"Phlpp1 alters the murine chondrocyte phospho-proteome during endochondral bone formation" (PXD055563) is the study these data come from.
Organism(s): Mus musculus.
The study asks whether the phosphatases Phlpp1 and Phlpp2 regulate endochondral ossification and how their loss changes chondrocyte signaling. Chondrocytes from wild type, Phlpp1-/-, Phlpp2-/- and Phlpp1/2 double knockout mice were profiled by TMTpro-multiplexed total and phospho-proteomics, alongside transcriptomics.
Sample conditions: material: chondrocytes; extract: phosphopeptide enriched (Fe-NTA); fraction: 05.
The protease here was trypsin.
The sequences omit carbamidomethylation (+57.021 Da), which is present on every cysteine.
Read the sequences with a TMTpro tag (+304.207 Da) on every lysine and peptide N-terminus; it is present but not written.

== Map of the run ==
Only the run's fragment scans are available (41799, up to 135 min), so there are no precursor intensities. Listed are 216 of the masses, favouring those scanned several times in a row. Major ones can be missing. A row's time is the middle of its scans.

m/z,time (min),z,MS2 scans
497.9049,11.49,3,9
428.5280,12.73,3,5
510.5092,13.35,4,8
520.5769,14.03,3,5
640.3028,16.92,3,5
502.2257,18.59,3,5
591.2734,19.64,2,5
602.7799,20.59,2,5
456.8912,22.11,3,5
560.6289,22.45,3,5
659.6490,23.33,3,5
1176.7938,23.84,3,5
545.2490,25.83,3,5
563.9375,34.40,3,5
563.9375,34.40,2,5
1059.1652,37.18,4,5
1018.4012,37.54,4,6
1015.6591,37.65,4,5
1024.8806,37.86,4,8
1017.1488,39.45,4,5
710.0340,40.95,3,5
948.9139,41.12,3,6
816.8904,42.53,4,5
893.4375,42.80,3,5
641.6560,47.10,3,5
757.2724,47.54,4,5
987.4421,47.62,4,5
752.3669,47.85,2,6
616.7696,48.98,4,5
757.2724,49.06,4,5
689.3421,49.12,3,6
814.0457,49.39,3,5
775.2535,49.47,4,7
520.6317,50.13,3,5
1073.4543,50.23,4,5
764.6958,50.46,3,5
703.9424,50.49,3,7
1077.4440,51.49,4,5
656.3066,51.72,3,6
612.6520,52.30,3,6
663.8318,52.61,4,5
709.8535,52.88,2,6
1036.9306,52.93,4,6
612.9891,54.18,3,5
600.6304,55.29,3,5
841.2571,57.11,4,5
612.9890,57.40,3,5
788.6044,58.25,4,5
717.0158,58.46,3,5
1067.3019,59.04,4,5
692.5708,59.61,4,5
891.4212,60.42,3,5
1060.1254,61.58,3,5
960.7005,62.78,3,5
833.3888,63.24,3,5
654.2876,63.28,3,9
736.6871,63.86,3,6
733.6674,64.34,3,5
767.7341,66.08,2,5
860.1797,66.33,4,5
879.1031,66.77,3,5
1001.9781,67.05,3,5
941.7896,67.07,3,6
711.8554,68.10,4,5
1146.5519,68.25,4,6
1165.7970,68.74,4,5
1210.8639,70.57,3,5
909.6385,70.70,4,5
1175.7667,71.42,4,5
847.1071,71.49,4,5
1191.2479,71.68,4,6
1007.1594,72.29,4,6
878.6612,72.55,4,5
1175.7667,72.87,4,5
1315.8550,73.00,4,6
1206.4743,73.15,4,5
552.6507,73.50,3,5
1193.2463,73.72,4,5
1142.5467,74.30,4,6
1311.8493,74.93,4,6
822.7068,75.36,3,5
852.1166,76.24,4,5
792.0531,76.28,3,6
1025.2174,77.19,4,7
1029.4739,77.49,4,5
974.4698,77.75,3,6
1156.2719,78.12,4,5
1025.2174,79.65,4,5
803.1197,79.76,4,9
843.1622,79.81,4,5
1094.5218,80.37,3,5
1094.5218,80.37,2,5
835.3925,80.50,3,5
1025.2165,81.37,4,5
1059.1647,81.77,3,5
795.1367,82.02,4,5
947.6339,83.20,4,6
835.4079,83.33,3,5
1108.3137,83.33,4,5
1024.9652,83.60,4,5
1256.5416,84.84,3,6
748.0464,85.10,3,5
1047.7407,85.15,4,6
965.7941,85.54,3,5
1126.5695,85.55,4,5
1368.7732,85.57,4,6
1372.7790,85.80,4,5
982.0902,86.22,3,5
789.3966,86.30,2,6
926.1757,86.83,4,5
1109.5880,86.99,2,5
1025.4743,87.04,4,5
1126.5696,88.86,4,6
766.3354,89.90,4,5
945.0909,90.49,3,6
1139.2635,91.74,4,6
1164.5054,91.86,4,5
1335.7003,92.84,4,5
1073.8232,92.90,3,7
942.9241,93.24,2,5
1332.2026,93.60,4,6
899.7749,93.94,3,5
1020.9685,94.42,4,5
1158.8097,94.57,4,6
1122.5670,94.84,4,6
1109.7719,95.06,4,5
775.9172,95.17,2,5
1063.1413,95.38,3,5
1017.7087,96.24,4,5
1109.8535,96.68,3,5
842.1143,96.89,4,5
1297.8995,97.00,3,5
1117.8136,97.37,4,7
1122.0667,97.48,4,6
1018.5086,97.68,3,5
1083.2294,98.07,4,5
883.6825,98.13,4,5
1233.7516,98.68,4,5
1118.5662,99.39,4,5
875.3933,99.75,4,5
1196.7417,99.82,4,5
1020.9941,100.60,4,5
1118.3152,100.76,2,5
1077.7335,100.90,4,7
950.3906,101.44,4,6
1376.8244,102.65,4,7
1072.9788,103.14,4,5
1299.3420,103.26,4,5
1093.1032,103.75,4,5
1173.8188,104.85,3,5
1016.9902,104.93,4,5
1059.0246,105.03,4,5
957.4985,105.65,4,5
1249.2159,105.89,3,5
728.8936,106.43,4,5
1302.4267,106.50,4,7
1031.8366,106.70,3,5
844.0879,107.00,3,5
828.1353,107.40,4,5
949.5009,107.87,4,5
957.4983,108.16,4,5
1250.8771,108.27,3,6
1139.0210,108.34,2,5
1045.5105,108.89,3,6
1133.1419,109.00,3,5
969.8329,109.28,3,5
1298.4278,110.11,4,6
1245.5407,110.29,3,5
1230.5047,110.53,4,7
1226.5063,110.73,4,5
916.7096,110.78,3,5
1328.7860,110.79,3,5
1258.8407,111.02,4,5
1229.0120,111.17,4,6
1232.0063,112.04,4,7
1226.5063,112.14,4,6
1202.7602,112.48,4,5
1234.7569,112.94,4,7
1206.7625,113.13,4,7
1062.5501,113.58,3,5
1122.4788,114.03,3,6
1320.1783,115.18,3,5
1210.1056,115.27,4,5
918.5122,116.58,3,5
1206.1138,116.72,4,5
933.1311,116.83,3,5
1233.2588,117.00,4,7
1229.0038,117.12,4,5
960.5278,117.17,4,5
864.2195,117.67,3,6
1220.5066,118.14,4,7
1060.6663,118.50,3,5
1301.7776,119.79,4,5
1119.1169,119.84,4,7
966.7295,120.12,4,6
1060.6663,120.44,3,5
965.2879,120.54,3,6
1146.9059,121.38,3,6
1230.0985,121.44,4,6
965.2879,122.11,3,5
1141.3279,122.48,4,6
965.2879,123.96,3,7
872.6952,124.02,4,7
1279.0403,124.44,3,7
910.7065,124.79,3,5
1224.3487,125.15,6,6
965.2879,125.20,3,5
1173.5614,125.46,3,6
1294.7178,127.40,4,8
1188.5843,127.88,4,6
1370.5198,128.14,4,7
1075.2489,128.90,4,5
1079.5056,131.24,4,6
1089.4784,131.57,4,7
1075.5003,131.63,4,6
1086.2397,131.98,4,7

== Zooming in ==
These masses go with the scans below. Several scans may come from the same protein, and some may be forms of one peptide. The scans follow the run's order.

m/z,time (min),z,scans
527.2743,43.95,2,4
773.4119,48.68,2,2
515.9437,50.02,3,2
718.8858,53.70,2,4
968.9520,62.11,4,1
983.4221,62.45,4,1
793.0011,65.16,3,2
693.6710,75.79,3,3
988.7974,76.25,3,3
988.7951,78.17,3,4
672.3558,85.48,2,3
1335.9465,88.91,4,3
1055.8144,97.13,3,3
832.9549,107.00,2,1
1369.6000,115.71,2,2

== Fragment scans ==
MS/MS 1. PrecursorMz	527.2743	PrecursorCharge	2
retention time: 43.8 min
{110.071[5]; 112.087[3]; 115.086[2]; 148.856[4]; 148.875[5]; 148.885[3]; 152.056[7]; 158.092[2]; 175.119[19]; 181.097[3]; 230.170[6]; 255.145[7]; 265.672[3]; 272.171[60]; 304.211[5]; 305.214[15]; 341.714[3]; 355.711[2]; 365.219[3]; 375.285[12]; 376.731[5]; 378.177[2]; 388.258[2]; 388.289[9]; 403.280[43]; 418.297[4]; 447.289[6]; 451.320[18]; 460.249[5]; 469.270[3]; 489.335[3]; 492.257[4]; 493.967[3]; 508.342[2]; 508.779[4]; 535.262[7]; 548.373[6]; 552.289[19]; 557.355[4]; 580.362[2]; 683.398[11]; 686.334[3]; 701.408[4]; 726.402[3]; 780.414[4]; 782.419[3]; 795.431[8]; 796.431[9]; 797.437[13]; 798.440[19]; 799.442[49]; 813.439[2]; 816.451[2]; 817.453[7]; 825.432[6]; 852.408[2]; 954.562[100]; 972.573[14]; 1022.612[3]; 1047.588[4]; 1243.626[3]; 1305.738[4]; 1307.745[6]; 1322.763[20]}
Proposed sequence: no confident match

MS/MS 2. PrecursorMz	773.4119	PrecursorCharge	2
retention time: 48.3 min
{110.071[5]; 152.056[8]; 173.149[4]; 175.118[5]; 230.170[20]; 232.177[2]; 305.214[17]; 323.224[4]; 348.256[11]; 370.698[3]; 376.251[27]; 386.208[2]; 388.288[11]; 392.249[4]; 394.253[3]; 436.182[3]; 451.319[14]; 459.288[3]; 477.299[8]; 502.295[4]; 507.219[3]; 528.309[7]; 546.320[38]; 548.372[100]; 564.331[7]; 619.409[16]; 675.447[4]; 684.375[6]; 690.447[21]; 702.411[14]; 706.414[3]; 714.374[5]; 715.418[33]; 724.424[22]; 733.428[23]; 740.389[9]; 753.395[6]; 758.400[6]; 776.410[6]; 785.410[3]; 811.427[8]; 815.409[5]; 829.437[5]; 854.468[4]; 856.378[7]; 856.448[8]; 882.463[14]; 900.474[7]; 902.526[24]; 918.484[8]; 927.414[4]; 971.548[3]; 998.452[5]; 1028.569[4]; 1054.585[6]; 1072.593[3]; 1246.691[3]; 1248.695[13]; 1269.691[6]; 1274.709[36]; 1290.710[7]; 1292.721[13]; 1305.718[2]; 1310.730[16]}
Proposed sequence: ATS(+79.97)PDAAPK, high, 99%
What each peak is:
{110.071[5] ?; 152.056[8] ?; 173.149[4] ?; 175.118[5] ?; 230.170[20] ?; 232.177[2] ?; 305.214[17] cleaved tag; 323.224[4] ?; 348.256[11] a1+; 370.698[3] ?; 376.251[27] b1+; 386.208[2] ?; 388.288[11] ?; 392.249[4] ?; 394.253[3] ?; 436.182[3] ?; 451.319[14] y1+; 459.288[3] b2-H2O+; 477.299[8] b2+; 502.295[4] ?; 507.219[3] ?; 528.309[7] ?; 546.320[38] b3-H3PO4+; 548.372[100] y2+; 564.331[7] ?; 619.409[16] y3+; 675.447[4] ?; 684.375[6] ?; 690.447[21] y4+; 702.411[14] ?; 706.414[3] ?; 714.374[5] ?; 715.418[33] ?; 724.424[22] prec-H3PO4++; 733.428[23] ?; 740.389[9] ?; 753.395[6] ?; 758.400[6] b5-H3PO4+; 776.410[6] ?; 785.410[3] ?; 811.427[8] ?; 815.409[5] ?; 829.437[5] b6-H3PO4+; 854.468[4] ?; 856.378[7] b5+; 856.448[8] ?; 882.463[14] ?; 900.474[7] b7-H3PO4+; 902.526[24] y6+; 918.484[8] ?; 927.414[4] b6+; 971.548[3] y7-H3PO4+; 998.452[5] b7+; 1028.569[4] ?; 1054.585[6] ?; 1072.593[3] y8-H3PO4+; 1246.691[3] ?; 1248.695[13] ?; 1269.691[6] ?; 1274.709[36] ?; 1290.710[7] ?; 1292.721[13] ?; 1305.718[2] ?; 1310.730[16] ?}

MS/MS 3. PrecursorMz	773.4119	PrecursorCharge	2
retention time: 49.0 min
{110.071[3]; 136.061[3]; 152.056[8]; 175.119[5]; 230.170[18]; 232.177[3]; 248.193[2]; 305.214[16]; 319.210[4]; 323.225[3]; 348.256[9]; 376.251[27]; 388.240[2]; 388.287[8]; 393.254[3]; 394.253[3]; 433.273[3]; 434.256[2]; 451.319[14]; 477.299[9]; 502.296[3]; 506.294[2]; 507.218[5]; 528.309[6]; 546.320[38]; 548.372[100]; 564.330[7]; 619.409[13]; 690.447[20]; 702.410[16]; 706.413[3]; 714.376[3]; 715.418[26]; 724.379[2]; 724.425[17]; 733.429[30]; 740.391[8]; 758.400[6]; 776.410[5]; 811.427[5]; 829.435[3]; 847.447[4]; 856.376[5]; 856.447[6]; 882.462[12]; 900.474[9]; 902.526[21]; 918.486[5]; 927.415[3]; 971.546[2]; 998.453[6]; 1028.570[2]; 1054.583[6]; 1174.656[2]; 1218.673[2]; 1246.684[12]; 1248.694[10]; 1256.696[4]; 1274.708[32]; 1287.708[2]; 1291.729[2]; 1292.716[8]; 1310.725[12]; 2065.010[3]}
The same precursor as scan 2. Recurring here: scan 2's b5+, b6+, b7+, y1+, y2+, y3+, y4+ and y6+.
Proposed sequence: ATS(+79.97)PDAAPK, high, 99%
What each peak is:
{110.071[3] ?; 136.061[3] ?; 152.056[8] ?; 175.119[5] ?; 230.170[18] ?; 232.177[3] ?; 248.193[2] ?; 305.214[16] cleaved tag; 319.210[4] ?; 323.225[3] ?; 348.256[9] a1+; 376.251[27] b1+; 388.240[2] ?; 388.287[8] ?; 393.254[3] ?; 394.253[3] ?; 433.273[3] ?; 434.256[2] ?; 451.319[14] y1+; 477.299[9] b2+; 502.296[3] ?; 506.294[2] ?; 507.218[5] ?; 528.309[6] ?; 546.320[38] b3-H3PO4+; 548.372[100] y2+; 564.330[7] ?; 619.409[13] y3+; 690.447[20] y4+; 702.410[16] ?; 706.413[3] ?; 714.376[3] ?; 715.418[26] ?; 724.379[2] ?; 724.425[17] prec-H3PO4++; 733.429[30] ?; 740.391[8] ?; 758.400[6] b5-H3PO4+; 776.410[5] ?; 811.427[5] ?; 829.435[3] b6-H3PO4+; 847.447[4] ?; 856.376[5] b5+; 856.447[6] ?; 882.462[12] ?; 900.474[9] b7-H3PO4+; 902.526[21] y6+; 918.486[5] ?; 927.415[3] b6+; 971.546[2] y7-H3PO4+; 998.453[6] b7+; 1028.570[2] ?; 1054.583[6] ?; 1174.656[2] ?; 1218.673[2] ?; 1246.684[12] ?; 1248.694[10] ?; 1256.696[4] ?; 1274.708[32] ?; 1287.708[2] ?; 1291.729[2] ?; 1292.716[8] ?; 1310.725[12] ?; 2065.010[3] ?}

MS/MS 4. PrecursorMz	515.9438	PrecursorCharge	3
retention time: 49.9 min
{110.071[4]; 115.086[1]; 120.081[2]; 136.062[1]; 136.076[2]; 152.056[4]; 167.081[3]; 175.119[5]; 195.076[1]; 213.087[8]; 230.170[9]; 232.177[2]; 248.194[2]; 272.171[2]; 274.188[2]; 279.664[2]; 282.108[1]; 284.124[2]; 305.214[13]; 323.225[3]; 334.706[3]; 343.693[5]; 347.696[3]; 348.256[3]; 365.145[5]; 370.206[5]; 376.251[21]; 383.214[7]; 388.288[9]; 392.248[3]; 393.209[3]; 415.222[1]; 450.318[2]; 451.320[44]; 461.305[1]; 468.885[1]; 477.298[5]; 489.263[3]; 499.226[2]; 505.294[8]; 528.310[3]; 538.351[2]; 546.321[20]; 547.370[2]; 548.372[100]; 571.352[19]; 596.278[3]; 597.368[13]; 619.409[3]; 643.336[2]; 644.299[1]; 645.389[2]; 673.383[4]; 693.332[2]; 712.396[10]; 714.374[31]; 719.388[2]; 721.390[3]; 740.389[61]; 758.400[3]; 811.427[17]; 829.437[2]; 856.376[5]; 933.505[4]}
The same neutral mass as scan 2, in a different charge state, but 2 min later. Recurring here: that scan's b1+, b2+, b5+, y1+, y2+ and y3+.
Proposed sequence: ATS(+79.97)PDAAPK, high, 99%
What each peak is:
{110.071[4] ?; 115.086[1] ?; 120.081[2] ?; 136.062[1] ?; 136.076[2] ?; 152.056[4] ?; 167.081[3] ?; 175.119[5] ?; 195.076[1] ?; 213.087[8] ?; 230.170[9] ?; 232.177[2] ?; 248.194[2] ?; 272.171[2] ?; 274.188[2] ?; 279.664[2] ?; 282.108[1] ?; 284.124[2] int PDA; 305.214[13] cleaved tag; 323.225[3] ?; 334.706[3] ?; 343.693[5] ?; 347.696[3] ?; 348.256[3] a1+; 365.145[5] ?; 370.206[5] ?; 376.251[21] b1+; 383.214[7] ?; 388.288[9] ?; 392.248[3] ?; 393.209[3] ?; 415.222[1] ?; 450.318[2] ?; 451.320[44] y1+; 461.305[1] ?; 468.885[1] ?; 477.298[5] b2+; 489.263[3] ?; 499.226[2] ?; 505.294[8] ?; 528.310[3] ?; 538.351[2] ?; 546.321[20] b3-H3PO4+; 547.370[2] ?; 548.372[100] y2+; 571.352[19] ?; 596.278[3] ?; 597.368[13] ?; 619.409[3] y3+; 643.336[2] ?; 644.299[1] b3+; 645.389[2] ?; 673.383[4] ?; 693.332[2] ?; 712.396[10] ?; 714.374[31] ?; 719.388[2] ?; 721.390[3] ?; 740.389[61] ?; 758.400[3] b5-H3PO4+; 811.427[17] ?; 829.437[2] b6-H3PO4+; 856.376[5] b5+; 933.505[4] ?}

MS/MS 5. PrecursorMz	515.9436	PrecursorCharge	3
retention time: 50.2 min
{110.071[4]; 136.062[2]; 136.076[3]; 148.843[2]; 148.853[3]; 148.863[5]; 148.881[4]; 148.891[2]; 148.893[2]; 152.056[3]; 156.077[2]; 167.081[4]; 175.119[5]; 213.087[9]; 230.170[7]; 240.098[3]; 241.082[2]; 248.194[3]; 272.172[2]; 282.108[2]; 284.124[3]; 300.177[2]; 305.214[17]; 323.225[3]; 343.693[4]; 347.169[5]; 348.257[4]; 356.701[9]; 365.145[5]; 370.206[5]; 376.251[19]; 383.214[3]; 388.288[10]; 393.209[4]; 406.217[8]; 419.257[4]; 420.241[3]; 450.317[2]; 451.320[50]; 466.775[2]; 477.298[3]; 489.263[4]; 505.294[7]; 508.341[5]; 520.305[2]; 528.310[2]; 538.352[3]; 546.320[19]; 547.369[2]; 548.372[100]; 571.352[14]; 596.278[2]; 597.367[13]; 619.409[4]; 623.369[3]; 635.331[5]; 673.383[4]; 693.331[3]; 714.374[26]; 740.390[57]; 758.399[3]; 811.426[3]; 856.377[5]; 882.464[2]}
The same neutral mass as scan 2, at another charge, but 2 min later. The peaks in common include scan 2's b1+, b2+, b5+, y1+, y2+ and y3+.
Proposed sequence: ATS(+79.97)PDAAPK, high, 99%
What each peak is:
{110.071[4] ?; 136.062[2] ?; 136.076[3] ?; 148.843[2] ?; 148.853[3] ?; 148.863[5] ?; 148.881[4] ?; 148.891[2] ?; 148.893[2] ?; 152.056[3] ?; 156.077[2] ?; 167.081[4] ?; 175.119[5] ?; 213.087[9] ?; 230.170[7] ?; 240.098[3] ?; 241.082[2] ?; 248.194[3] ?; 272.172[2] ?; 282.108[2] ?; 284.124[3] int PDA; 300.177[2] ?; 305.214[17] cleaved tag; 323.225[3] ?; 343.693[4] ?; 347.169[5] ?; 348.257[4] a1+; 356.701[9] ?; 365.145[5] ?; 370.206[5] ?; 376.251[19] b1+; 383.214[3] ?; 388.288[10] ?; 393.209[4] ?; 406.217[8] ?; 419.257[4] ?; 420.241[3] ?; 450.317[2] ?; 451.320[50] y1+; 466.775[2] ?; 477.298[3] b2+; 489.263[4] ?; 505.294[7] ?; 508.341[5] ?; 520.305[2] ?; 528.310[2] ?; 538.352[3] ?; 546.320[19] b3-H3PO4+; 547.369[2] ?; 548.372[100] y2+; 571.352[14] ?; 596.278[2] ?; 597.367[13] ?; 619.409[4] y3+; 623.369[3] ?; 635.331[5] ?; 673.383[4] ?; 693.331[3] ?; 714.374[26] ?; 740.390[57] ?; 758.399[3] b5-H3PO4+; 811.426[3] ?; 856.377[5] b5+; 882.464[2] ?}

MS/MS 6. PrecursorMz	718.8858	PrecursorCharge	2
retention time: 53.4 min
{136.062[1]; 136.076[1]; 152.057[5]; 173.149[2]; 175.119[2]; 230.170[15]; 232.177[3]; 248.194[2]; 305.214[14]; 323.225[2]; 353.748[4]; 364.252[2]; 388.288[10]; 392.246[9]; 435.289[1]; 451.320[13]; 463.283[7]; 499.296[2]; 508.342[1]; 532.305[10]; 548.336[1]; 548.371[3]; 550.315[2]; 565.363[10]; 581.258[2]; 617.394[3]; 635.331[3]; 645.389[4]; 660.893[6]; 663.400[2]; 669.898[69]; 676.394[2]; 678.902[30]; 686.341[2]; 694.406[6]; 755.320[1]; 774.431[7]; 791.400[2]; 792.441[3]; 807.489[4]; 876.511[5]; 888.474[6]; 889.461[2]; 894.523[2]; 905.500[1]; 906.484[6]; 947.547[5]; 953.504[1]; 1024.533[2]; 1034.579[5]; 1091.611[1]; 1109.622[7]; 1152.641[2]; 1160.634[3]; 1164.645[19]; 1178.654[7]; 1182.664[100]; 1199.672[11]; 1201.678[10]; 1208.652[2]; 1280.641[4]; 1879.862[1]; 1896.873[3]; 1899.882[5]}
Proposed sequence: SAS(+79.97)LENK, high, 99%
What each peak is:
{136.062[1] ?; 136.076[1] ?; 152.057[5] ?; 173.149[2] ?; 175.119[2] ?; 230.170[15] ?; 232.177[3] ?; 248.194[2] ?; 305.214[14] cleaved tag; 323.225[2] ?; 353.748[4] ?; 364.252[2] a1+; 388.288[10] ?; 392.246[9] b1+; 435.289[1] a2+; 451.320[13] y1+; 463.283[7] b2+; 499.296[2] ?; 508.342[1] ?; 532.305[10] b3-H3PO4+; 548.336[1] y2-NH3+; 548.371[3] ?; 550.315[2] ?; 565.363[10] y2+; 581.258[2] ?; 617.394[3] ?; 635.331[3] ?; 645.389[4] b4-H3PO4+; 660.893[6] ?; 663.400[2] ?; 669.898[69] prec-H3PO4++; 676.394[2] y3-H2O+; 678.902[30] ?; 686.341[2] ?; 694.406[6] y3+; 755.320[1] ?; 774.431[7] b5-H3PO4+; 791.400[2] ?; 792.441[3] ?; 807.489[4] y4+; 876.511[5] y5-H3PO4+; 888.474[6] b6-H3PO4+; 889.461[2] ?; 894.523[2] ?; 905.500[1] ?; 906.484[6] ?; 947.547[5] y6-H3PO4+; 953.504[1] ?; 1024.533[2] ?; 1034.579[5] ?; 1091.611[1] ?; 1109.622[7] ?; 1152.641[2] ?; 1160.634[3] ?; 1164.645[19] ?; 1178.654[7] ?; 1182.664[100] ?; 1199.672[11] ?; 1201.678[10] ?; 1208.652[2] ?; 1280.641[4] ?; 1879.862[1] ?; 1896.873[3] ?; 1899.882[5] ?}

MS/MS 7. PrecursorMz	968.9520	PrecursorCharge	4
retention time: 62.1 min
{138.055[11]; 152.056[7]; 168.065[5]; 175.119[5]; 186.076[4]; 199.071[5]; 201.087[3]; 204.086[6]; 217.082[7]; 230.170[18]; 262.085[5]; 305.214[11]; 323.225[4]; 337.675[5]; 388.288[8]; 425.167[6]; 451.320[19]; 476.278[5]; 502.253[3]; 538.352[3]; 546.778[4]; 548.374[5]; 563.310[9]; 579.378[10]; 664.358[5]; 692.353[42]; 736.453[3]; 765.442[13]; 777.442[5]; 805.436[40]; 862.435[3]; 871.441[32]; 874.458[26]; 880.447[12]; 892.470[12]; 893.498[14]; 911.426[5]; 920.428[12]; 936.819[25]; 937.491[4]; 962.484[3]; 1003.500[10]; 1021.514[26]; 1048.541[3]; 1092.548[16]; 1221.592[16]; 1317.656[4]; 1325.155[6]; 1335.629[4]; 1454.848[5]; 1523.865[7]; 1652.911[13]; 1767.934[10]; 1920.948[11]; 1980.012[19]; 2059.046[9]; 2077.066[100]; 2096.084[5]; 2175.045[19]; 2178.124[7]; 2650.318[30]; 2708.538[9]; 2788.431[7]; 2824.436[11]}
Proposed sequence: GNSELSEAENM(+15.99)DTPPDDES(+79.97)KEGAGEQK, high, 98%
What each peak is:
{138.055[11] ?; 152.056[7] ?; 168.065[5] ?; 175.119[5] ?; 186.076[4] ?; 199.071[5] int SE-H2O; 201.087[3] int EA; 204.086[6] ?; 217.082[7] int SE; 230.170[18] ?; 262.085[5] int NM(+15.99); 305.214[11] cleaved tag; 323.225[4] ?; 337.675[5] ?; 388.288[8] ?; 425.167[6] int PPDD; 451.320[19] y1+; 476.278[5] b2+; 502.253[3] ?; 538.352[3] ?; 546.778[4] ?; 548.374[5] ?; 563.310[9] b3+; 579.378[10] y2+; 664.358[5] a4+; 692.353[42] b4+; 736.453[3] ?; 765.442[13] y4+; 777.442[5] a5+; 805.436[40] b5+; 862.435[3] ?; 871.441[32] ?; 874.458[26] b6-H2O+; 880.447[12] ?; 892.470[12] b6+; 893.498[14] y6+; 911.426[5] ?; 920.428[12] ?; 936.819[25] ?; 937.491[4] ?; 962.484[3] ?; 1003.500[10] b7-H2O+; 1021.514[26] b7+; 1048.541[3] ?; 1092.548[16] b8+; 1221.592[16] b9+; 1317.656[4] ?; 1325.155[6] ?; 1335.629[4] b10+; 1454.848[5] y8+; 1523.865[7] y9-H3PO4+; 1652.911[13] y10-H3PO4+; 1767.934[10] y11-H3PO4+; 1920.948[11] ?; 1980.012[19] y13-H3PO4+; 2059.046[9] ?; 2077.066[100] y14-H3PO4+; 2096.084[5] ?; 2175.045[19] y14+; 2178.124[7] y15-H3PO4+; 2650.318[30] ?; 2708.538[9] ?; 2788.431[7] ?; 2824.436[11] ?}

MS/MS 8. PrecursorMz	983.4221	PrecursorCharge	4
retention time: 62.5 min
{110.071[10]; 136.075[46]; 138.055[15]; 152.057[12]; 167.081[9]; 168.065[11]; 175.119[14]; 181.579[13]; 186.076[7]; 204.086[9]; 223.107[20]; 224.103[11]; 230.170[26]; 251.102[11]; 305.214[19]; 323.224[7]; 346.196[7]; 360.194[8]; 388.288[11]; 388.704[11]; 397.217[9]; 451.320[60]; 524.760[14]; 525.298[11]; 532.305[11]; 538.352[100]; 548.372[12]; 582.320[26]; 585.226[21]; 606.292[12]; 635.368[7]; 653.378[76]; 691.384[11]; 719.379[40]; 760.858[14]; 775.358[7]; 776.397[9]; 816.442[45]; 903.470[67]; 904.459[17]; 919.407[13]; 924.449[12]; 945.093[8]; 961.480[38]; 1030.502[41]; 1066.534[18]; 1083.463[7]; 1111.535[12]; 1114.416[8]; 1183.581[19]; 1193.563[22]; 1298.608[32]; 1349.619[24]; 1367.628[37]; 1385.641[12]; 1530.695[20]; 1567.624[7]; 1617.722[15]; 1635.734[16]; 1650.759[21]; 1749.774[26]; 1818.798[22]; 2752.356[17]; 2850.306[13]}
Proposed sequence: GYGHGQGSYSSYSNSYNS(+79.97)PGGGGGSDYSYDSK, medium, 70%; alternatively GYGHGQGSYSSYSNS(+79.97)YNSPGGGGGSDYSYDSK, very low, 25%
Positional isomers that this scan does not fully resolve.
What each peak is for the leading candidate:
{110.071[10] imm H; 136.075[46] imm Y; 138.055[15] ?; 152.057[12] ?; 167.081[9] ?; 168.065[11] ?; 175.119[14] ?; 181.579[13] ?; 186.076[7] ?; 204.086[9] ?; 223.107[20] int SY-CO; 224.103[11] ?; 230.170[26] ?; 251.102[11] int SY; 305.214[19] cleaved tag; 323.224[7] ?; 346.196[7] ?; 360.194[8] b4++; 388.288[11] ?; 388.704[11] b5++; 397.217[9] ?; 451.320[60] y1+; 524.760[14] b8++; 525.298[11] b2+; 532.305[11] ?; 538.352[100] y2+; 548.372[12] ?; 582.320[26] b3+; 585.226[21] ?; 606.292[12] b9++; 635.368[7] y3-H2O+; 653.378[76] y3+; 691.384[11] a4+; 719.379[40] b4+; 760.858[14] ?; 775.358[7] ?; 776.397[9] b5+; 816.442[45] y4+; 903.470[67] y5+; 904.459[17] b6+; 919.407[13] ?; 924.449[12] ?; 945.093[8] ?; 961.480[38] b7+; 1030.502[41] b8-H2O+; 1066.534[18] y6+; 1083.463[7] ?; 1111.535[12] ?; 1114.416[8] ?; 1183.581[19] ?; 1193.563[22] b9-H2O+; 1298.608[32] b10+; 1349.619[24] ?; 1367.628[37] b11-H2O+; 1385.641[12] b11+; 1530.695[20] b12-H2O+; 1567.624[7] ?; 1617.722[15] b13-H2O+; 1635.734[16] b13+; 1650.759[21] y14+; 1749.774[26] b14+; 1818.798[22] b15-H2O+; 2752.356[17] ?; 2850.306[13] ?}

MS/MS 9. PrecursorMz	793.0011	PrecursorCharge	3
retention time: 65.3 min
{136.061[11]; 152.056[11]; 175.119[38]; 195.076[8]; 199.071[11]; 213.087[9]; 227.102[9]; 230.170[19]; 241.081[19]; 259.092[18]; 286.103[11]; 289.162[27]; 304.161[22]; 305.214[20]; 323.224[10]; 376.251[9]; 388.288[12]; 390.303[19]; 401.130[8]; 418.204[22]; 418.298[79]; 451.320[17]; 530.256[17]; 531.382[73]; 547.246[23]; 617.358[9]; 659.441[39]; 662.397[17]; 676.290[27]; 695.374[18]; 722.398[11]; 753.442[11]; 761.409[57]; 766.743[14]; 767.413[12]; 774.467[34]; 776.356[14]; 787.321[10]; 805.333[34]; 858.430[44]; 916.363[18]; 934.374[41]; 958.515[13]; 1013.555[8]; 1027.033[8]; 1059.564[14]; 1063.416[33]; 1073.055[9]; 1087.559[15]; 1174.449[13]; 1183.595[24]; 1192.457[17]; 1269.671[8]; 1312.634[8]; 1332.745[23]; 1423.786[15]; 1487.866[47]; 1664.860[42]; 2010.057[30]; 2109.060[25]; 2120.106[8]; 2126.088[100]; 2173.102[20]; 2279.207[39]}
Proposed sequence: unassigned

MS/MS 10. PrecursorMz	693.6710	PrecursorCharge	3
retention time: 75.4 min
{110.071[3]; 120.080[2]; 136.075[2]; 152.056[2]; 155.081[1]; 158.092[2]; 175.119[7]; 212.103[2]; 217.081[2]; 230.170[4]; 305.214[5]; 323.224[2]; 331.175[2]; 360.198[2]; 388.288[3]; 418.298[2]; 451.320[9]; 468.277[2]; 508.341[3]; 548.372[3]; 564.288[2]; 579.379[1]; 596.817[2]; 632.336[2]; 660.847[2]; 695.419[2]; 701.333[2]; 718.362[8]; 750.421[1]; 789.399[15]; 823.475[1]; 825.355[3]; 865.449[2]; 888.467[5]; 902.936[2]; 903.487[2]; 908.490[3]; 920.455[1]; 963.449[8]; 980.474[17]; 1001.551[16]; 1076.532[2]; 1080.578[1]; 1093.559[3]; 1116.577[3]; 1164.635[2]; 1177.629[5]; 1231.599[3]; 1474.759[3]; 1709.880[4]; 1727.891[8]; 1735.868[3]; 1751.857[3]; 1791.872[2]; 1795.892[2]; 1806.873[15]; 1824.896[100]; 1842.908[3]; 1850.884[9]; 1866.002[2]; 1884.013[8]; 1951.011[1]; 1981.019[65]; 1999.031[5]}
Proposed sequence: YGS(+79.97)RDDLVAGPGFGGAR, high, 99%
What each peak is:
{110.071[3] ?; 120.080[2] imm F; 136.075[2] imm Y; 152.056[2] ?; 155.081[1] ?; 158.092[2] y1-NH3+; 175.119[7] y1+; 212.103[2] int GPG; 217.081[2] ?; 230.170[4] ?; 305.214[5] cleaved tag; 323.224[2] ?; 331.175[2] y7++; 360.198[2] y4+; 388.288[3] ?; 418.298[2] ?; 451.320[9] ?; 468.277[2] b1+; 508.341[3] ?; 548.372[3] ?; 564.288[2] y6+; 579.379[1] ?; 596.817[2] b8-H3PO4++; 632.336[2] b9-H3PO4++; 660.847[2] b10-H3PO4++; 695.419[2] ?; 701.333[2] y8-NH3+; 718.362[8] y8+; 750.421[1] b4-H3PO4+; 789.399[15] y9+; 823.475[1] ?; 825.355[3] ?; 865.449[2] b5-H3PO4+; 888.467[5] y10+; 902.936[2] ?; 903.487[2] ?; 908.490[3] ?; 920.455[1] ?; 963.449[8] ?; 980.474[17] b6-H3PO4+; 1001.551[16] y11+; 1076.532[2] ?; 1080.578[1] ?; 1093.559[3] b7-H3PO4+; 1116.577[3] y12+; 1164.635[2] ?; 1177.629[5] ?; 1231.599[3] y13+; 1474.759[3] b12-H3PO4+; 1709.880[4] ?; 1727.891[8] ?; 1735.868[3] b15-H3PO4+; 1751.857[3] ?; 1791.872[2] ?; 1795.892[2] ?; 1806.873[15] ?; 1824.896[100] ?; 1842.908[3] ?; 1850.884[9] ?; 1866.002[2] ?; 1884.013[8] ?; 1951.011[1] ?; 1981.019[65] ?; 1999.031[5] ?}

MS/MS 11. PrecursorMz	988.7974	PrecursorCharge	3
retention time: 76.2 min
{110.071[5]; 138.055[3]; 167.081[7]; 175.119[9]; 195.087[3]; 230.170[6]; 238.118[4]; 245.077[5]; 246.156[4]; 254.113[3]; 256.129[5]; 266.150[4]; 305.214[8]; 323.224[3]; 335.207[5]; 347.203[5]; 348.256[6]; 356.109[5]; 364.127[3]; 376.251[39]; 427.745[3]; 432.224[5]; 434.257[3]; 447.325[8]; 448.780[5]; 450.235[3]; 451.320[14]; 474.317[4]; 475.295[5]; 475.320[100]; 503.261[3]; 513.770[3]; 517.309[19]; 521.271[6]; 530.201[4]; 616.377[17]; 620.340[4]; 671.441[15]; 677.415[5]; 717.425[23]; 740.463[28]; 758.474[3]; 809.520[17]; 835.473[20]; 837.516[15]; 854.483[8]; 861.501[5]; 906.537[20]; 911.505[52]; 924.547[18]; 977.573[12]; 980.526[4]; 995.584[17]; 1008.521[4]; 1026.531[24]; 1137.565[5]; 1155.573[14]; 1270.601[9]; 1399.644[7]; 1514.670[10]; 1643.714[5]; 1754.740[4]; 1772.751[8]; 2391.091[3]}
Proposed sequence: AVPVSPS(+79.97)AVEEDEDEDGHTVVATAR, fairly high, 85%; alternatively AVPVS(+79.97)PSAVEEDEDEDGHTVVATAR, very low, 15%
Positional isomers that this scan does not fully resolve.
What each peak is for the leading candidate:
{110.071[5] imm H; 138.055[3] ?; 167.081[7] ?; 175.119[9] y1+; 195.087[3] int GH; 230.170[6] ?; 238.118[4] ?; 245.077[5] int ED; 246.156[4] y2+; 254.113[3] ?; 256.129[5] ?; 266.150[4] ?; 305.214[8] cleaved tag; 323.224[3] ?; 335.207[5] ?; 347.203[5] y3+; 348.256[6] a1+; 356.109[5] ?; 364.127[3] ?; 376.251[39] b1+; 427.745[3] y8++; 432.224[5] ?; 434.257[3] ?; 447.325[8] a2+; 448.780[5] ?; 450.235[3] ?; 451.320[14] ?; 474.317[4] ?; 475.295[5] ?; 475.320[100] b2+; 503.261[3] ?; 513.770[3] y10++; 517.309[19] y5+; 521.271[6] ?; 530.201[4] ?; 616.377[17] y6+; 620.340[4] ?; 671.441[15] b4+; 677.415[5] ?; 717.425[23] y7+; 740.463[28] b5-H2O+; 758.474[3] b5+; 809.520[17] ?; 835.473[20] ?; 837.516[15] b6-H2O+; 854.483[8] y8+; 861.501[5] ?; 906.537[20] ?; 911.505[52] y9+; 924.547[18] b7-H3PO4+; 977.573[12] ?; 980.526[4] ?; 995.584[17] b8-H3PO4+; 1008.521[4] y10-H2O+; 1026.531[24] y10+; 1137.565[5] y11-H2O+; 1155.573[14] y11+; 1270.601[9] y12+; 1399.644[7] y13+; 1514.670[10] y14+; 1643.714[5] y15+; 1754.740[4] y16-H2O+; 1772.751[8] y16+; 2391.091[3] ?}

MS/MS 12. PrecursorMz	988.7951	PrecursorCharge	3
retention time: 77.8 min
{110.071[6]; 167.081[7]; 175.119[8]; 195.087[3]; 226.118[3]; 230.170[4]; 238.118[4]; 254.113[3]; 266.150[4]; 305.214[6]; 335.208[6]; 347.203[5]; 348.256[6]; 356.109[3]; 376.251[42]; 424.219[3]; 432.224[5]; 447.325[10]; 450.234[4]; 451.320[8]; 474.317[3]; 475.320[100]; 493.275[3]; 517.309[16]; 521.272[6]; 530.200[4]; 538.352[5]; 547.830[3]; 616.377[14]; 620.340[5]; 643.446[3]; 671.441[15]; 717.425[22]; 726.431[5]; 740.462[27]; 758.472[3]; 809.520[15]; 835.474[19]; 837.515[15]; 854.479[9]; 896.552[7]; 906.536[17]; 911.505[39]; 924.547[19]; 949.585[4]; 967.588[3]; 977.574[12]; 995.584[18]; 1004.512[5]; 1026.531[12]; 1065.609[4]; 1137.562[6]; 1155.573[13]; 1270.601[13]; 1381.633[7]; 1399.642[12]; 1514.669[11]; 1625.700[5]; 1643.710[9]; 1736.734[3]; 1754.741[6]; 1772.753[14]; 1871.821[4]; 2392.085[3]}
The same precursor as scan 11, but 2 min later. A modification may sit on another residue here, which would move the fragments between the two sites. The peaks in common include that scan's y9+, y10+, y11+, y12+, y13+, y14+, y15+ and y16+.
Proposed sequence: AVPVS(+79.97)PSAVEEDEDEDGHTVVATAR, low, 50%; alternatively AVPVSPS(+79.97)AVEEDEDEDGHTVVATAR, low, 45%
Positional isomers that this scan does not fully resolve.
What each peak is for the leading candidate:
{110.071[6] imm H; 167.081[7] ?; 175.119[8] y1+; 195.087[3] int GH; 226.118[3] ?; 230.170[4] ?; 238.118[4] ?; 254.113[3] ?; 266.150[4] ?; 305.214[6] cleaved tag; 335.208[6] ?; 347.203[5] y3+; 348.256[6] a1+; 356.109[3] ?; 376.251[42] b1+; 424.219[3] ?; 432.224[5] ?; 447.325[10] a2+; 450.234[4] ?; 451.320[8] ?; 474.317[3] ?; 475.320[100] b2+; 493.275[3] ?; 517.309[16] y5+; 521.272[6] ?; 530.200[4] ?; 538.352[5] ?; 547.830[3] ?; 616.377[14] y6+; 620.340[5] ?; 643.446[3] a4+; 671.441[15] b4+; 717.425[22] y7+; 726.431[5] ?; 740.462[27] b5-H3PO4+; 758.472[3] ?; 809.520[15] ?; 835.474[19] ?; 837.515[15] b6-H3PO4+; 854.479[9] y8+; 896.552[7] ?; 906.536[17] ?; 911.505[39] y9+; 924.547[19] b7-H3PO4+; 949.585[4] ?; 967.588[3] ?; 977.574[12] ?; 995.584[18] b8-H3PO4+; 1004.512[5] b7-H2O+; 1026.531[12] y10+; 1065.609[4] ?; 1137.562[6] y11-H2O+; 1155.573[13] y11+; 1270.601[13] y12+; 1381.633[7] y13-H2O+; 1399.642[12] y13+; 1514.669[11] y14+; 1625.700[5] y15-H2O+; 1643.710[9] y15+; 1736.734[3] ?; 1754.741[6] y16-H2O+; 1772.753[14] y16+; 1871.821[4] y17+; 2392.085[3] y23-H3PO4+}

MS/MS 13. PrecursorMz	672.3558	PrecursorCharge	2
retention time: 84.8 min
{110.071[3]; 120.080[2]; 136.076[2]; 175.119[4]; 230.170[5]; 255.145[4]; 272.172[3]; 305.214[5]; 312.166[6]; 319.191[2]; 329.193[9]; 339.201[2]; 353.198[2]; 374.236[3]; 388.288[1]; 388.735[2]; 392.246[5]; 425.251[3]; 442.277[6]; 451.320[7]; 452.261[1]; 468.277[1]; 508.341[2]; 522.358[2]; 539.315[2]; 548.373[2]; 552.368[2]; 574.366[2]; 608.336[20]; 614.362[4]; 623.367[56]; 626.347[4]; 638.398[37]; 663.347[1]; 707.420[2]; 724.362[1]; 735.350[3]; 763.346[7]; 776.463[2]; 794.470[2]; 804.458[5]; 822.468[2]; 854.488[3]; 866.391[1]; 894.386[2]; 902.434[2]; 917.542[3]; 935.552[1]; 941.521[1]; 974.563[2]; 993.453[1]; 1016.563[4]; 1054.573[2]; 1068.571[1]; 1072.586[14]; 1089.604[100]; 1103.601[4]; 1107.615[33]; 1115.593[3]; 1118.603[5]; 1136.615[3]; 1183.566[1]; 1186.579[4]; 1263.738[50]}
Proposed sequence: SFS(+79.97)PVLGPR, high, 99%
What each peak is:
{110.071[3] ?; 120.080[2] imm F; 136.076[2] ?; 175.119[4] y1+; 230.170[5] ?; 255.145[4] y2-NH3+; 272.172[3] y2+; 305.214[5] cleaved tag; 312.166[6] y3-NH3+; 319.191[2] ?; 329.193[9] y3+; 339.201[2] ?; 353.198[2] ?; 374.236[3] ?; 388.288[1] ?; 388.735[2] ?; 392.246[5] b1+; 425.251[3] y4-NH3+; 442.277[6] y4+; 451.320[7] ?; 452.261[1] ?; 468.277[1] ?; 508.341[2] ?; 522.358[2] ?; 539.315[2] b2+; 548.373[2] ?; 552.368[2] ?; 574.366[2] ?; 608.336[20] b3-H3PO4+; 614.362[4] ?; 623.367[56] prec-H3PO4++; 626.347[4] ?; 638.398[37] y6+; 663.347[1] prec-H2O++; 707.420[2] y7-H3PO4+; 724.362[1] ?; 735.350[3] ?; 763.346[7] ?; 776.463[2] ?; 794.470[2] ?; 804.458[5] b5-H3PO4+; 822.468[2] ?; 854.488[3] y8-H3PO4+; 866.391[1] ?; 894.386[2] ?; 902.434[2] b5+; 917.542[3] b6-H3PO4+; 935.552[1] ?; 941.521[1] ?; 974.563[2] b7-H3PO4+; 993.453[1] ?; 1016.563[4] ?; 1054.573[2] ?; 1068.571[1] ?; 1072.586[14] ?; 1089.604[100] ?; 1103.601[4] ?; 1107.615[33] ?; 1115.593[3] ?; 1118.603[5] ?; 1136.615[3] ?; 1183.566[1] ?; 1186.579[4] ?; 1263.738[50] ?}

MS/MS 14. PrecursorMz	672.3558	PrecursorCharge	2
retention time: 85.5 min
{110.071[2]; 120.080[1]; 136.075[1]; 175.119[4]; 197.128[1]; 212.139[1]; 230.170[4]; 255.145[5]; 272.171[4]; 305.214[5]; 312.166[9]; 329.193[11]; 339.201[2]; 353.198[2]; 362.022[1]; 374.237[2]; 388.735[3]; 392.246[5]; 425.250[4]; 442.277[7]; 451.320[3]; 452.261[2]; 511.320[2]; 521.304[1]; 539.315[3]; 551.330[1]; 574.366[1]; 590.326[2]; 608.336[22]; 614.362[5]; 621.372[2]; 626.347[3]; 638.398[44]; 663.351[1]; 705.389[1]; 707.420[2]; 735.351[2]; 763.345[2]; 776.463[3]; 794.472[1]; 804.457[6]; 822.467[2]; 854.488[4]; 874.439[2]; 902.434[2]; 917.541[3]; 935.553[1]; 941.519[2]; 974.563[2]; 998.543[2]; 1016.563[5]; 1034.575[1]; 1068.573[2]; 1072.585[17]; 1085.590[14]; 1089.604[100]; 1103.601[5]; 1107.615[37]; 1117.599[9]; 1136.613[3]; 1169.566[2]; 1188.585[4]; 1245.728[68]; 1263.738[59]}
The same precursor as scan 13. Recurring here: scan 13's b1+, b2+, b5+, y1+, y2+, y3+, y4+ and y6+.
Proposed sequence: SFS(+79.97)PVLGPR, high, 99%
What each peak is:
{110.071[2] ?; 120.080[1] imm F; 136.075[1] ?; 175.119[4] y1+; 197.128[1] ?; 212.139[1] ?; 230.170[4] ?; 255.145[5] y2-NH3+; 272.171[4] y2+; 305.214[5] cleaved tag; 312.166[9] y3-NH3+; 329.193[11] y3+; 339.201[2] ?; 353.198[2] ?; 362.022[1] ?; 374.237[2] ?; 388.735[3] ?; 392.246[5] b1+; 425.250[4] y4-NH3+; 442.277[7] y4+; 451.320[3] ?; 452.261[2] ?; 511.320[2] a2+; 521.304[1] b2-H2O+; 539.315[3] b2+; 551.330[1] ?; 574.366[1] ?; 590.326[2] ?; 608.336[22] b3-H3PO4+; 614.362[5] ?; 621.372[2] y6-NH3+; 626.347[3] ?; 638.398[44] y6+; 663.351[1] prec-H2O++; 705.389[1] b4-H3PO4+; 707.420[2] y7-H3PO4+; 735.351[2] ?; 763.345[2] ?; 776.463[3] ?; 794.472[1] ?; 804.457[6] b5-H3PO4+; 822.467[2] ?; 854.488[4] y8-H3PO4+; 874.439[2] a5+; 902.434[2] b5+; 917.541[3] b6-H3PO4+; 935.553[1] ?; 941.519[2] ?; 974.563[2] b7-H3PO4+; 998.543[2] ?; 1016.563[5] ?; 1034.575[1] ?; 1068.573[2] ?; 1072.585[17] ?; 1085.590[14] ?; 1089.604[100] ?; 1103.601[5] ?; 1107.615[37] ?; 1117.599[9] ?; 1136.613[3] ?; 1169.566[2] ?; 1188.585[4] ?; 1245.728[68] ?; 1263.738[59] ?}

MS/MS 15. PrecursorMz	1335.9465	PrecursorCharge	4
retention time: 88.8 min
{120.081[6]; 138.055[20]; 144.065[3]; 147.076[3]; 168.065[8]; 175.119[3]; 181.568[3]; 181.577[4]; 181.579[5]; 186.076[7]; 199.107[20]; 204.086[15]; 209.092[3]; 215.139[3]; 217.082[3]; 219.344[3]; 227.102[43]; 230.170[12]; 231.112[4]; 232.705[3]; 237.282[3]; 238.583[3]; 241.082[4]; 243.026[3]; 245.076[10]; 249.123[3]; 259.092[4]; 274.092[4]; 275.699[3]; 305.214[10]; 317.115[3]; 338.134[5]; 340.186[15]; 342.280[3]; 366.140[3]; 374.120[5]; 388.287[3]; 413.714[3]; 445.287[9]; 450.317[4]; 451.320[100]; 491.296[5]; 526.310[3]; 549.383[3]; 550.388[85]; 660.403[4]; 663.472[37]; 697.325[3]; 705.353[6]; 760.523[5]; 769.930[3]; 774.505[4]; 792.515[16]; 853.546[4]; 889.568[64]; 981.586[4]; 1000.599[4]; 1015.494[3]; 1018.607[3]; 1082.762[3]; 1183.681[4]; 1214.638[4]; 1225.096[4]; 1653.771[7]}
Proposed sequence: no reliable match

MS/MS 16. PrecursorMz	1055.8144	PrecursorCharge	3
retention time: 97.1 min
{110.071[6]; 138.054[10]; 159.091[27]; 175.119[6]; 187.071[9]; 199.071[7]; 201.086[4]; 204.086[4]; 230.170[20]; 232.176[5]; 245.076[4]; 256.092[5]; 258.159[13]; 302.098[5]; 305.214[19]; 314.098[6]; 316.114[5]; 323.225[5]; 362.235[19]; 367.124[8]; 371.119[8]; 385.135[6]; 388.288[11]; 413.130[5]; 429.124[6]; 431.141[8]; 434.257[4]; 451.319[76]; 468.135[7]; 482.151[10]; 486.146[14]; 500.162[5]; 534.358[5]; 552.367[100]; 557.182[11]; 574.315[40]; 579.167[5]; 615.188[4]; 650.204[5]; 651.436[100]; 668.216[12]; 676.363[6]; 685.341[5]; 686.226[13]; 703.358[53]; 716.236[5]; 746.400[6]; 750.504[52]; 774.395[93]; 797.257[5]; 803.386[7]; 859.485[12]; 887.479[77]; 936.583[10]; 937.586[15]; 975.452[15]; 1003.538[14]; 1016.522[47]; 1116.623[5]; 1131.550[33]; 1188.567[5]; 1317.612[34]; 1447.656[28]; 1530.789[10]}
Proposed sequence: GPDEAIEDGEEGS(+79.97)EDDAEWVVTK, high, 99%
What each peak is:
{110.071[6] ?; 138.054[10] ?; 159.091[27] imm W; 175.119[6] ?; 187.071[9] int GE; 199.071[7] ?; 201.086[4] int EA; 204.086[4] ?; 230.170[20] ?; 232.176[5] ?; 245.076[4] int DE; 256.092[5] ?; 258.159[13] ?; 302.098[5] int EDG; 305.214[19] cleaved tag; 314.098[6] ?; 316.114[5] int DEA; 323.225[5] ?; 362.235[19] b1+; 367.124[8] ?; 371.119[8] ?; 385.135[6] ?; 388.288[11] ?; 413.130[5] ?; 429.124[6] ?; 431.141[8] int EDGE; 434.257[4] ?; 451.319[76] y1+; 468.135[7] ?; 482.151[10] ?; 486.146[14] ?; 500.162[5] ?; 534.358[5] y2-H2O+; 552.367[100] y2+; 557.182[11] ?; 574.315[40] b3+; 579.167[5] ?; 615.188[4] ?; 650.204[5] ?; 651.436[100] y3+; 668.216[12] ?; 676.363[6] ?; 685.341[5] b4-H2O+; 686.226[13] ?; 703.358[53] b4+; 716.236[5] ?; 746.400[6] a5+; 750.504[52] y4+; 774.395[93] b5+; 797.257[5] ?; 803.386[7] ?; 859.485[12] a6+; 887.479[77] b6+; 936.583[10] y5+; 937.586[15] ?; 975.452[15] ?; 1003.538[14] ?; 1016.522[47] b7+; 1116.623[5] ?; 1131.550[33] b8+; 1188.567[5] b9+; 1317.612[34] b10+; 1447.656[28] ?; 1530.789[10] ?}

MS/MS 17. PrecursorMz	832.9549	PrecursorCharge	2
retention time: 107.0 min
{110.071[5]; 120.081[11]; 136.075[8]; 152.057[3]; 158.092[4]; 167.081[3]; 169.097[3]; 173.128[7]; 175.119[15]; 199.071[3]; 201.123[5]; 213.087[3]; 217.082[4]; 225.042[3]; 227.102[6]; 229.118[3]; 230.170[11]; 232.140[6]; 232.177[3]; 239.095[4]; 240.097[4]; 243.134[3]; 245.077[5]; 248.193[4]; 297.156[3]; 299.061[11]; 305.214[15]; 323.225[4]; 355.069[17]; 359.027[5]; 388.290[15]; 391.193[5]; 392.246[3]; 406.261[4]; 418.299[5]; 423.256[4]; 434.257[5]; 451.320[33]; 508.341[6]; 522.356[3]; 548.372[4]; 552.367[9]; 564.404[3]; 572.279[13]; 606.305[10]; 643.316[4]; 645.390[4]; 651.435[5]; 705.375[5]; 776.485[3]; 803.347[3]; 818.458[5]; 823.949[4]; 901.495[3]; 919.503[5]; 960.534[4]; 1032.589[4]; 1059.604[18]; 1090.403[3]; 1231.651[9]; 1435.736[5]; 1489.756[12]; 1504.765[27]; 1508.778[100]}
Proposed sequence: EGDVLTLLESER, high, 99%
What each peak is:
{110.071[5] ?; 120.081[11] ?; 136.075[8] ?; 152.057[3] ?; 158.092[4] y1-NH3+; 167.081[3] ?; 169.097[3] ?; 173.128[7] ?; 175.119[15] y1+; 199.071[3] ?; 201.123[5] ?; 213.087[3] ?; 217.082[4] ?; 225.042[3] ?; 227.102[6] ?; 229.118[3] ?; 230.170[11] ?; 232.140[6] ?; 232.177[3] ?; 239.095[4] ?; 240.097[4] ?; 243.134[3] ?; 245.077[5] ?; 248.193[4] ?; 297.156[3] ?; 299.061[11] ?; 305.214[15] cleaved tag; 323.225[4] ?; 355.069[17] ?; 359.027[5] ?; 388.290[15] ?; 391.193[5] y3+; 392.246[3] ?; 406.261[4] a1+; 418.299[5] ?; 423.256[4] ?; 434.257[5] b1+; 451.320[33] ?; 508.341[6] ?; 522.356[3] ?; 548.372[4] ?; 552.367[9] ?; 564.404[3] ?; 572.279[13] ?; 606.305[10] b3+; 643.316[4] ?; 645.390[4] ?; 651.435[5] ?; 705.375[5] b4+; 776.485[3] ?; 803.347[3] ?; 818.458[5] b5+; 823.949[4] prec-H2O++; 901.495[3] b6-H2O+; 919.503[5] b6+; 960.534[4] y8+; 1032.589[4] b7+; 1059.604[18] y9+; 1090.403[3] ?; 1231.651[9] y11+; 1435.736[5] ?; 1489.756[12] ?; 1504.765[27] ?; 1508.778[100] ?}

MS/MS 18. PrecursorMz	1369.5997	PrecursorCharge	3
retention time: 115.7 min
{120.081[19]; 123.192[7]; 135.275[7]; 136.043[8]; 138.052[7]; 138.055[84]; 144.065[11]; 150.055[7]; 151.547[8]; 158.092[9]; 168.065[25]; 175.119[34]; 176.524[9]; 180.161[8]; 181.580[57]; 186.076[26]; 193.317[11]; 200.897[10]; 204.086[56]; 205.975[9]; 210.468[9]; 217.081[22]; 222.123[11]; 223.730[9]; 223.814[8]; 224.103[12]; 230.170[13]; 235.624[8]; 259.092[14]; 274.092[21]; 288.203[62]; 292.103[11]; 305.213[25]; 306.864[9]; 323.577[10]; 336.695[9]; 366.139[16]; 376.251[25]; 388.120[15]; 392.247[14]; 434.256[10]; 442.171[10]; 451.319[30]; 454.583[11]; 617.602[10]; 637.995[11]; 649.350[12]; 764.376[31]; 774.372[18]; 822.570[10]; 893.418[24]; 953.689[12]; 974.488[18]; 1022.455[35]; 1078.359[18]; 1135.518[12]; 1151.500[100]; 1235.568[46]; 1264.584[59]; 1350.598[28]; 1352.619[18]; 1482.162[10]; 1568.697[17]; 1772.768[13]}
Proposed sequence: SQEDEEEISTS(+79.97)PGVSEFVSDAFDTCSLNQEDLR via the M+2 peak, low, 55%; alternatively SQEDEEEISTSPGVSEFVS(+79.97)DAFDTCSLNQEDLR via the M+2 peak, very low, 10%; alternatively SQEDEEEISTSPGVS(+79.97)EFVSDAFDTCSLNQEDLR via the M+2 peak, very low, 10%; alternatively SQEDEEEIST(+79.97)SPGVSEFVSDAFDTCSLNQEDLR via the M+2 peak, very low, 5%
Positional isomers that this scan does not fully resolve.
What each peak is for the leading candidate:
{120.081[19] imm F; 123.192[7] ?; 135.275[7] ?; 136.043[8] ?; 138.052[7] ?; 138.055[84] ?; 144.065[11] ?; 150.055[7] ?; 151.547[8] ?; 158.092[9] y1-NH3+; 168.065[25] ?; 175.119[34] y1+; 176.524[9] ?; 180.161[8] ?; 181.580[57] ?; 186.076[26] ?; 193.317[11] ?; 200.897[10] ?; 204.086[56] ?; 205.975[9] ?; 210.468[9] ?; 217.081[22] int SE; 222.123[11] ?; 223.730[9] ?; 223.814[8] ?; 224.103[12] ?; 230.170[13] ?; 235.624[8] ?; 259.092[14] int EE; 274.092[21] ?; 288.203[62] y2+; 292.103[11] ?; 305.213[25] cleaved tag; 306.864[9] ?; 323.577[10] ?; 336.695[9] ?; 366.139[16] ?; 376.251[25] ?; 388.120[15] ?; 392.247[14] b1+; 434.256[10] ?; 442.171[10] ?; 451.319[30] ?; 454.583[11] ?; 617.602[10] ?; 637.995[11] ?; 649.350[12] b3+; 764.376[31] b4+; 774.372[18] y6+; 822.570[10] ?; 893.418[24] b5+; 953.689[12] ?; 974.488[18] y8+; 1022.455[35] b6+; 1078.359[18] ?; 1135.518[12] ?; 1151.500[100] b7+; 1235.568[46] y10+; 1264.584[59] b8+; 1350.598[28] y11+; 1352.619[18] ?; 1482.162[10] ?; 1568.697[17] y13+; 1772.768[13] ?}

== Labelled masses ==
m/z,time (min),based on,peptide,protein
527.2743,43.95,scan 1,not assigned,-
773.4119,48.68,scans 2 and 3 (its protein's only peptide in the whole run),ATS(+79.97)PDAAPK,Trim25 (rests on one peptide)
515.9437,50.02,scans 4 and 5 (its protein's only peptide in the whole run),ATS(+79.97)PDAAPK,Trim25 (rests on one peptide)
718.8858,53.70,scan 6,SAS(+79.97)LENK,Tjp1
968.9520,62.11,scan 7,GNSELSEAENM(+15.99)DTPPDDES(+79.97)KEGAGEQK,Ilf3
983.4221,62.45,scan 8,GYGHGQGSYSSYSNSYNS(+79.97)PGGGGGSDYSYDSK (site uncertain),Ilf3
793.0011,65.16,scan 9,not assigned,-
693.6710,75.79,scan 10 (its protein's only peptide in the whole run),YGS(+79.97)RDDLVAGPGFGGAR,Zdhhc8 (rests on one peptide)
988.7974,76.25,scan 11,AVPVSPS(+79.97)AVEEDEDEDGHTVVATAR (site uncertain),Tjp1
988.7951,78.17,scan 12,AVPVS(+79.97)PSAVEEDEDEDGHTVVATAR (site uncertain),Tjp1
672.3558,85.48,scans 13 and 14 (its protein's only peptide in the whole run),SFS(+79.97)PVLGPR,Zdhhc8 (rests on one peptide)
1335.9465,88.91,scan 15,not assigned,-
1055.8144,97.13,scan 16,GPDEAIEDGEEGS(+79.97)EDDAEWVVTK,Ehd2
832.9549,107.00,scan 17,EGDVLTLLESER,Rps28
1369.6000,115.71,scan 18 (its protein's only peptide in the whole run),SQEDEEEISTS(+79.97)PGVSEFVSDAFDTCSLNQEDLR via the M+2 peak (site uncertain),Syap1 (rests on one peptide)

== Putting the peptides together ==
- Scans 6, 11 and 12: 2 peptides of Tight junction protein 1 (Tjp1, P39447). These scans cover residues 1275-1281 and 1610-1634 of its 1745 residues.
- Scans 7 and 8: 2 peptides of Interleukin enhancer-binding factor 3 (Ilf3, Q9Z1X4). These scans cover residues 55-81 and 777-808 of its 898 residues.
- Scans 10, 13 and 14: 2 peptides of Palmitoyltransferase ZDHHC8 (Zdhhc8, Q5Y5T5). These scans cover residues 521-529 and 601-617 of its 762 residues.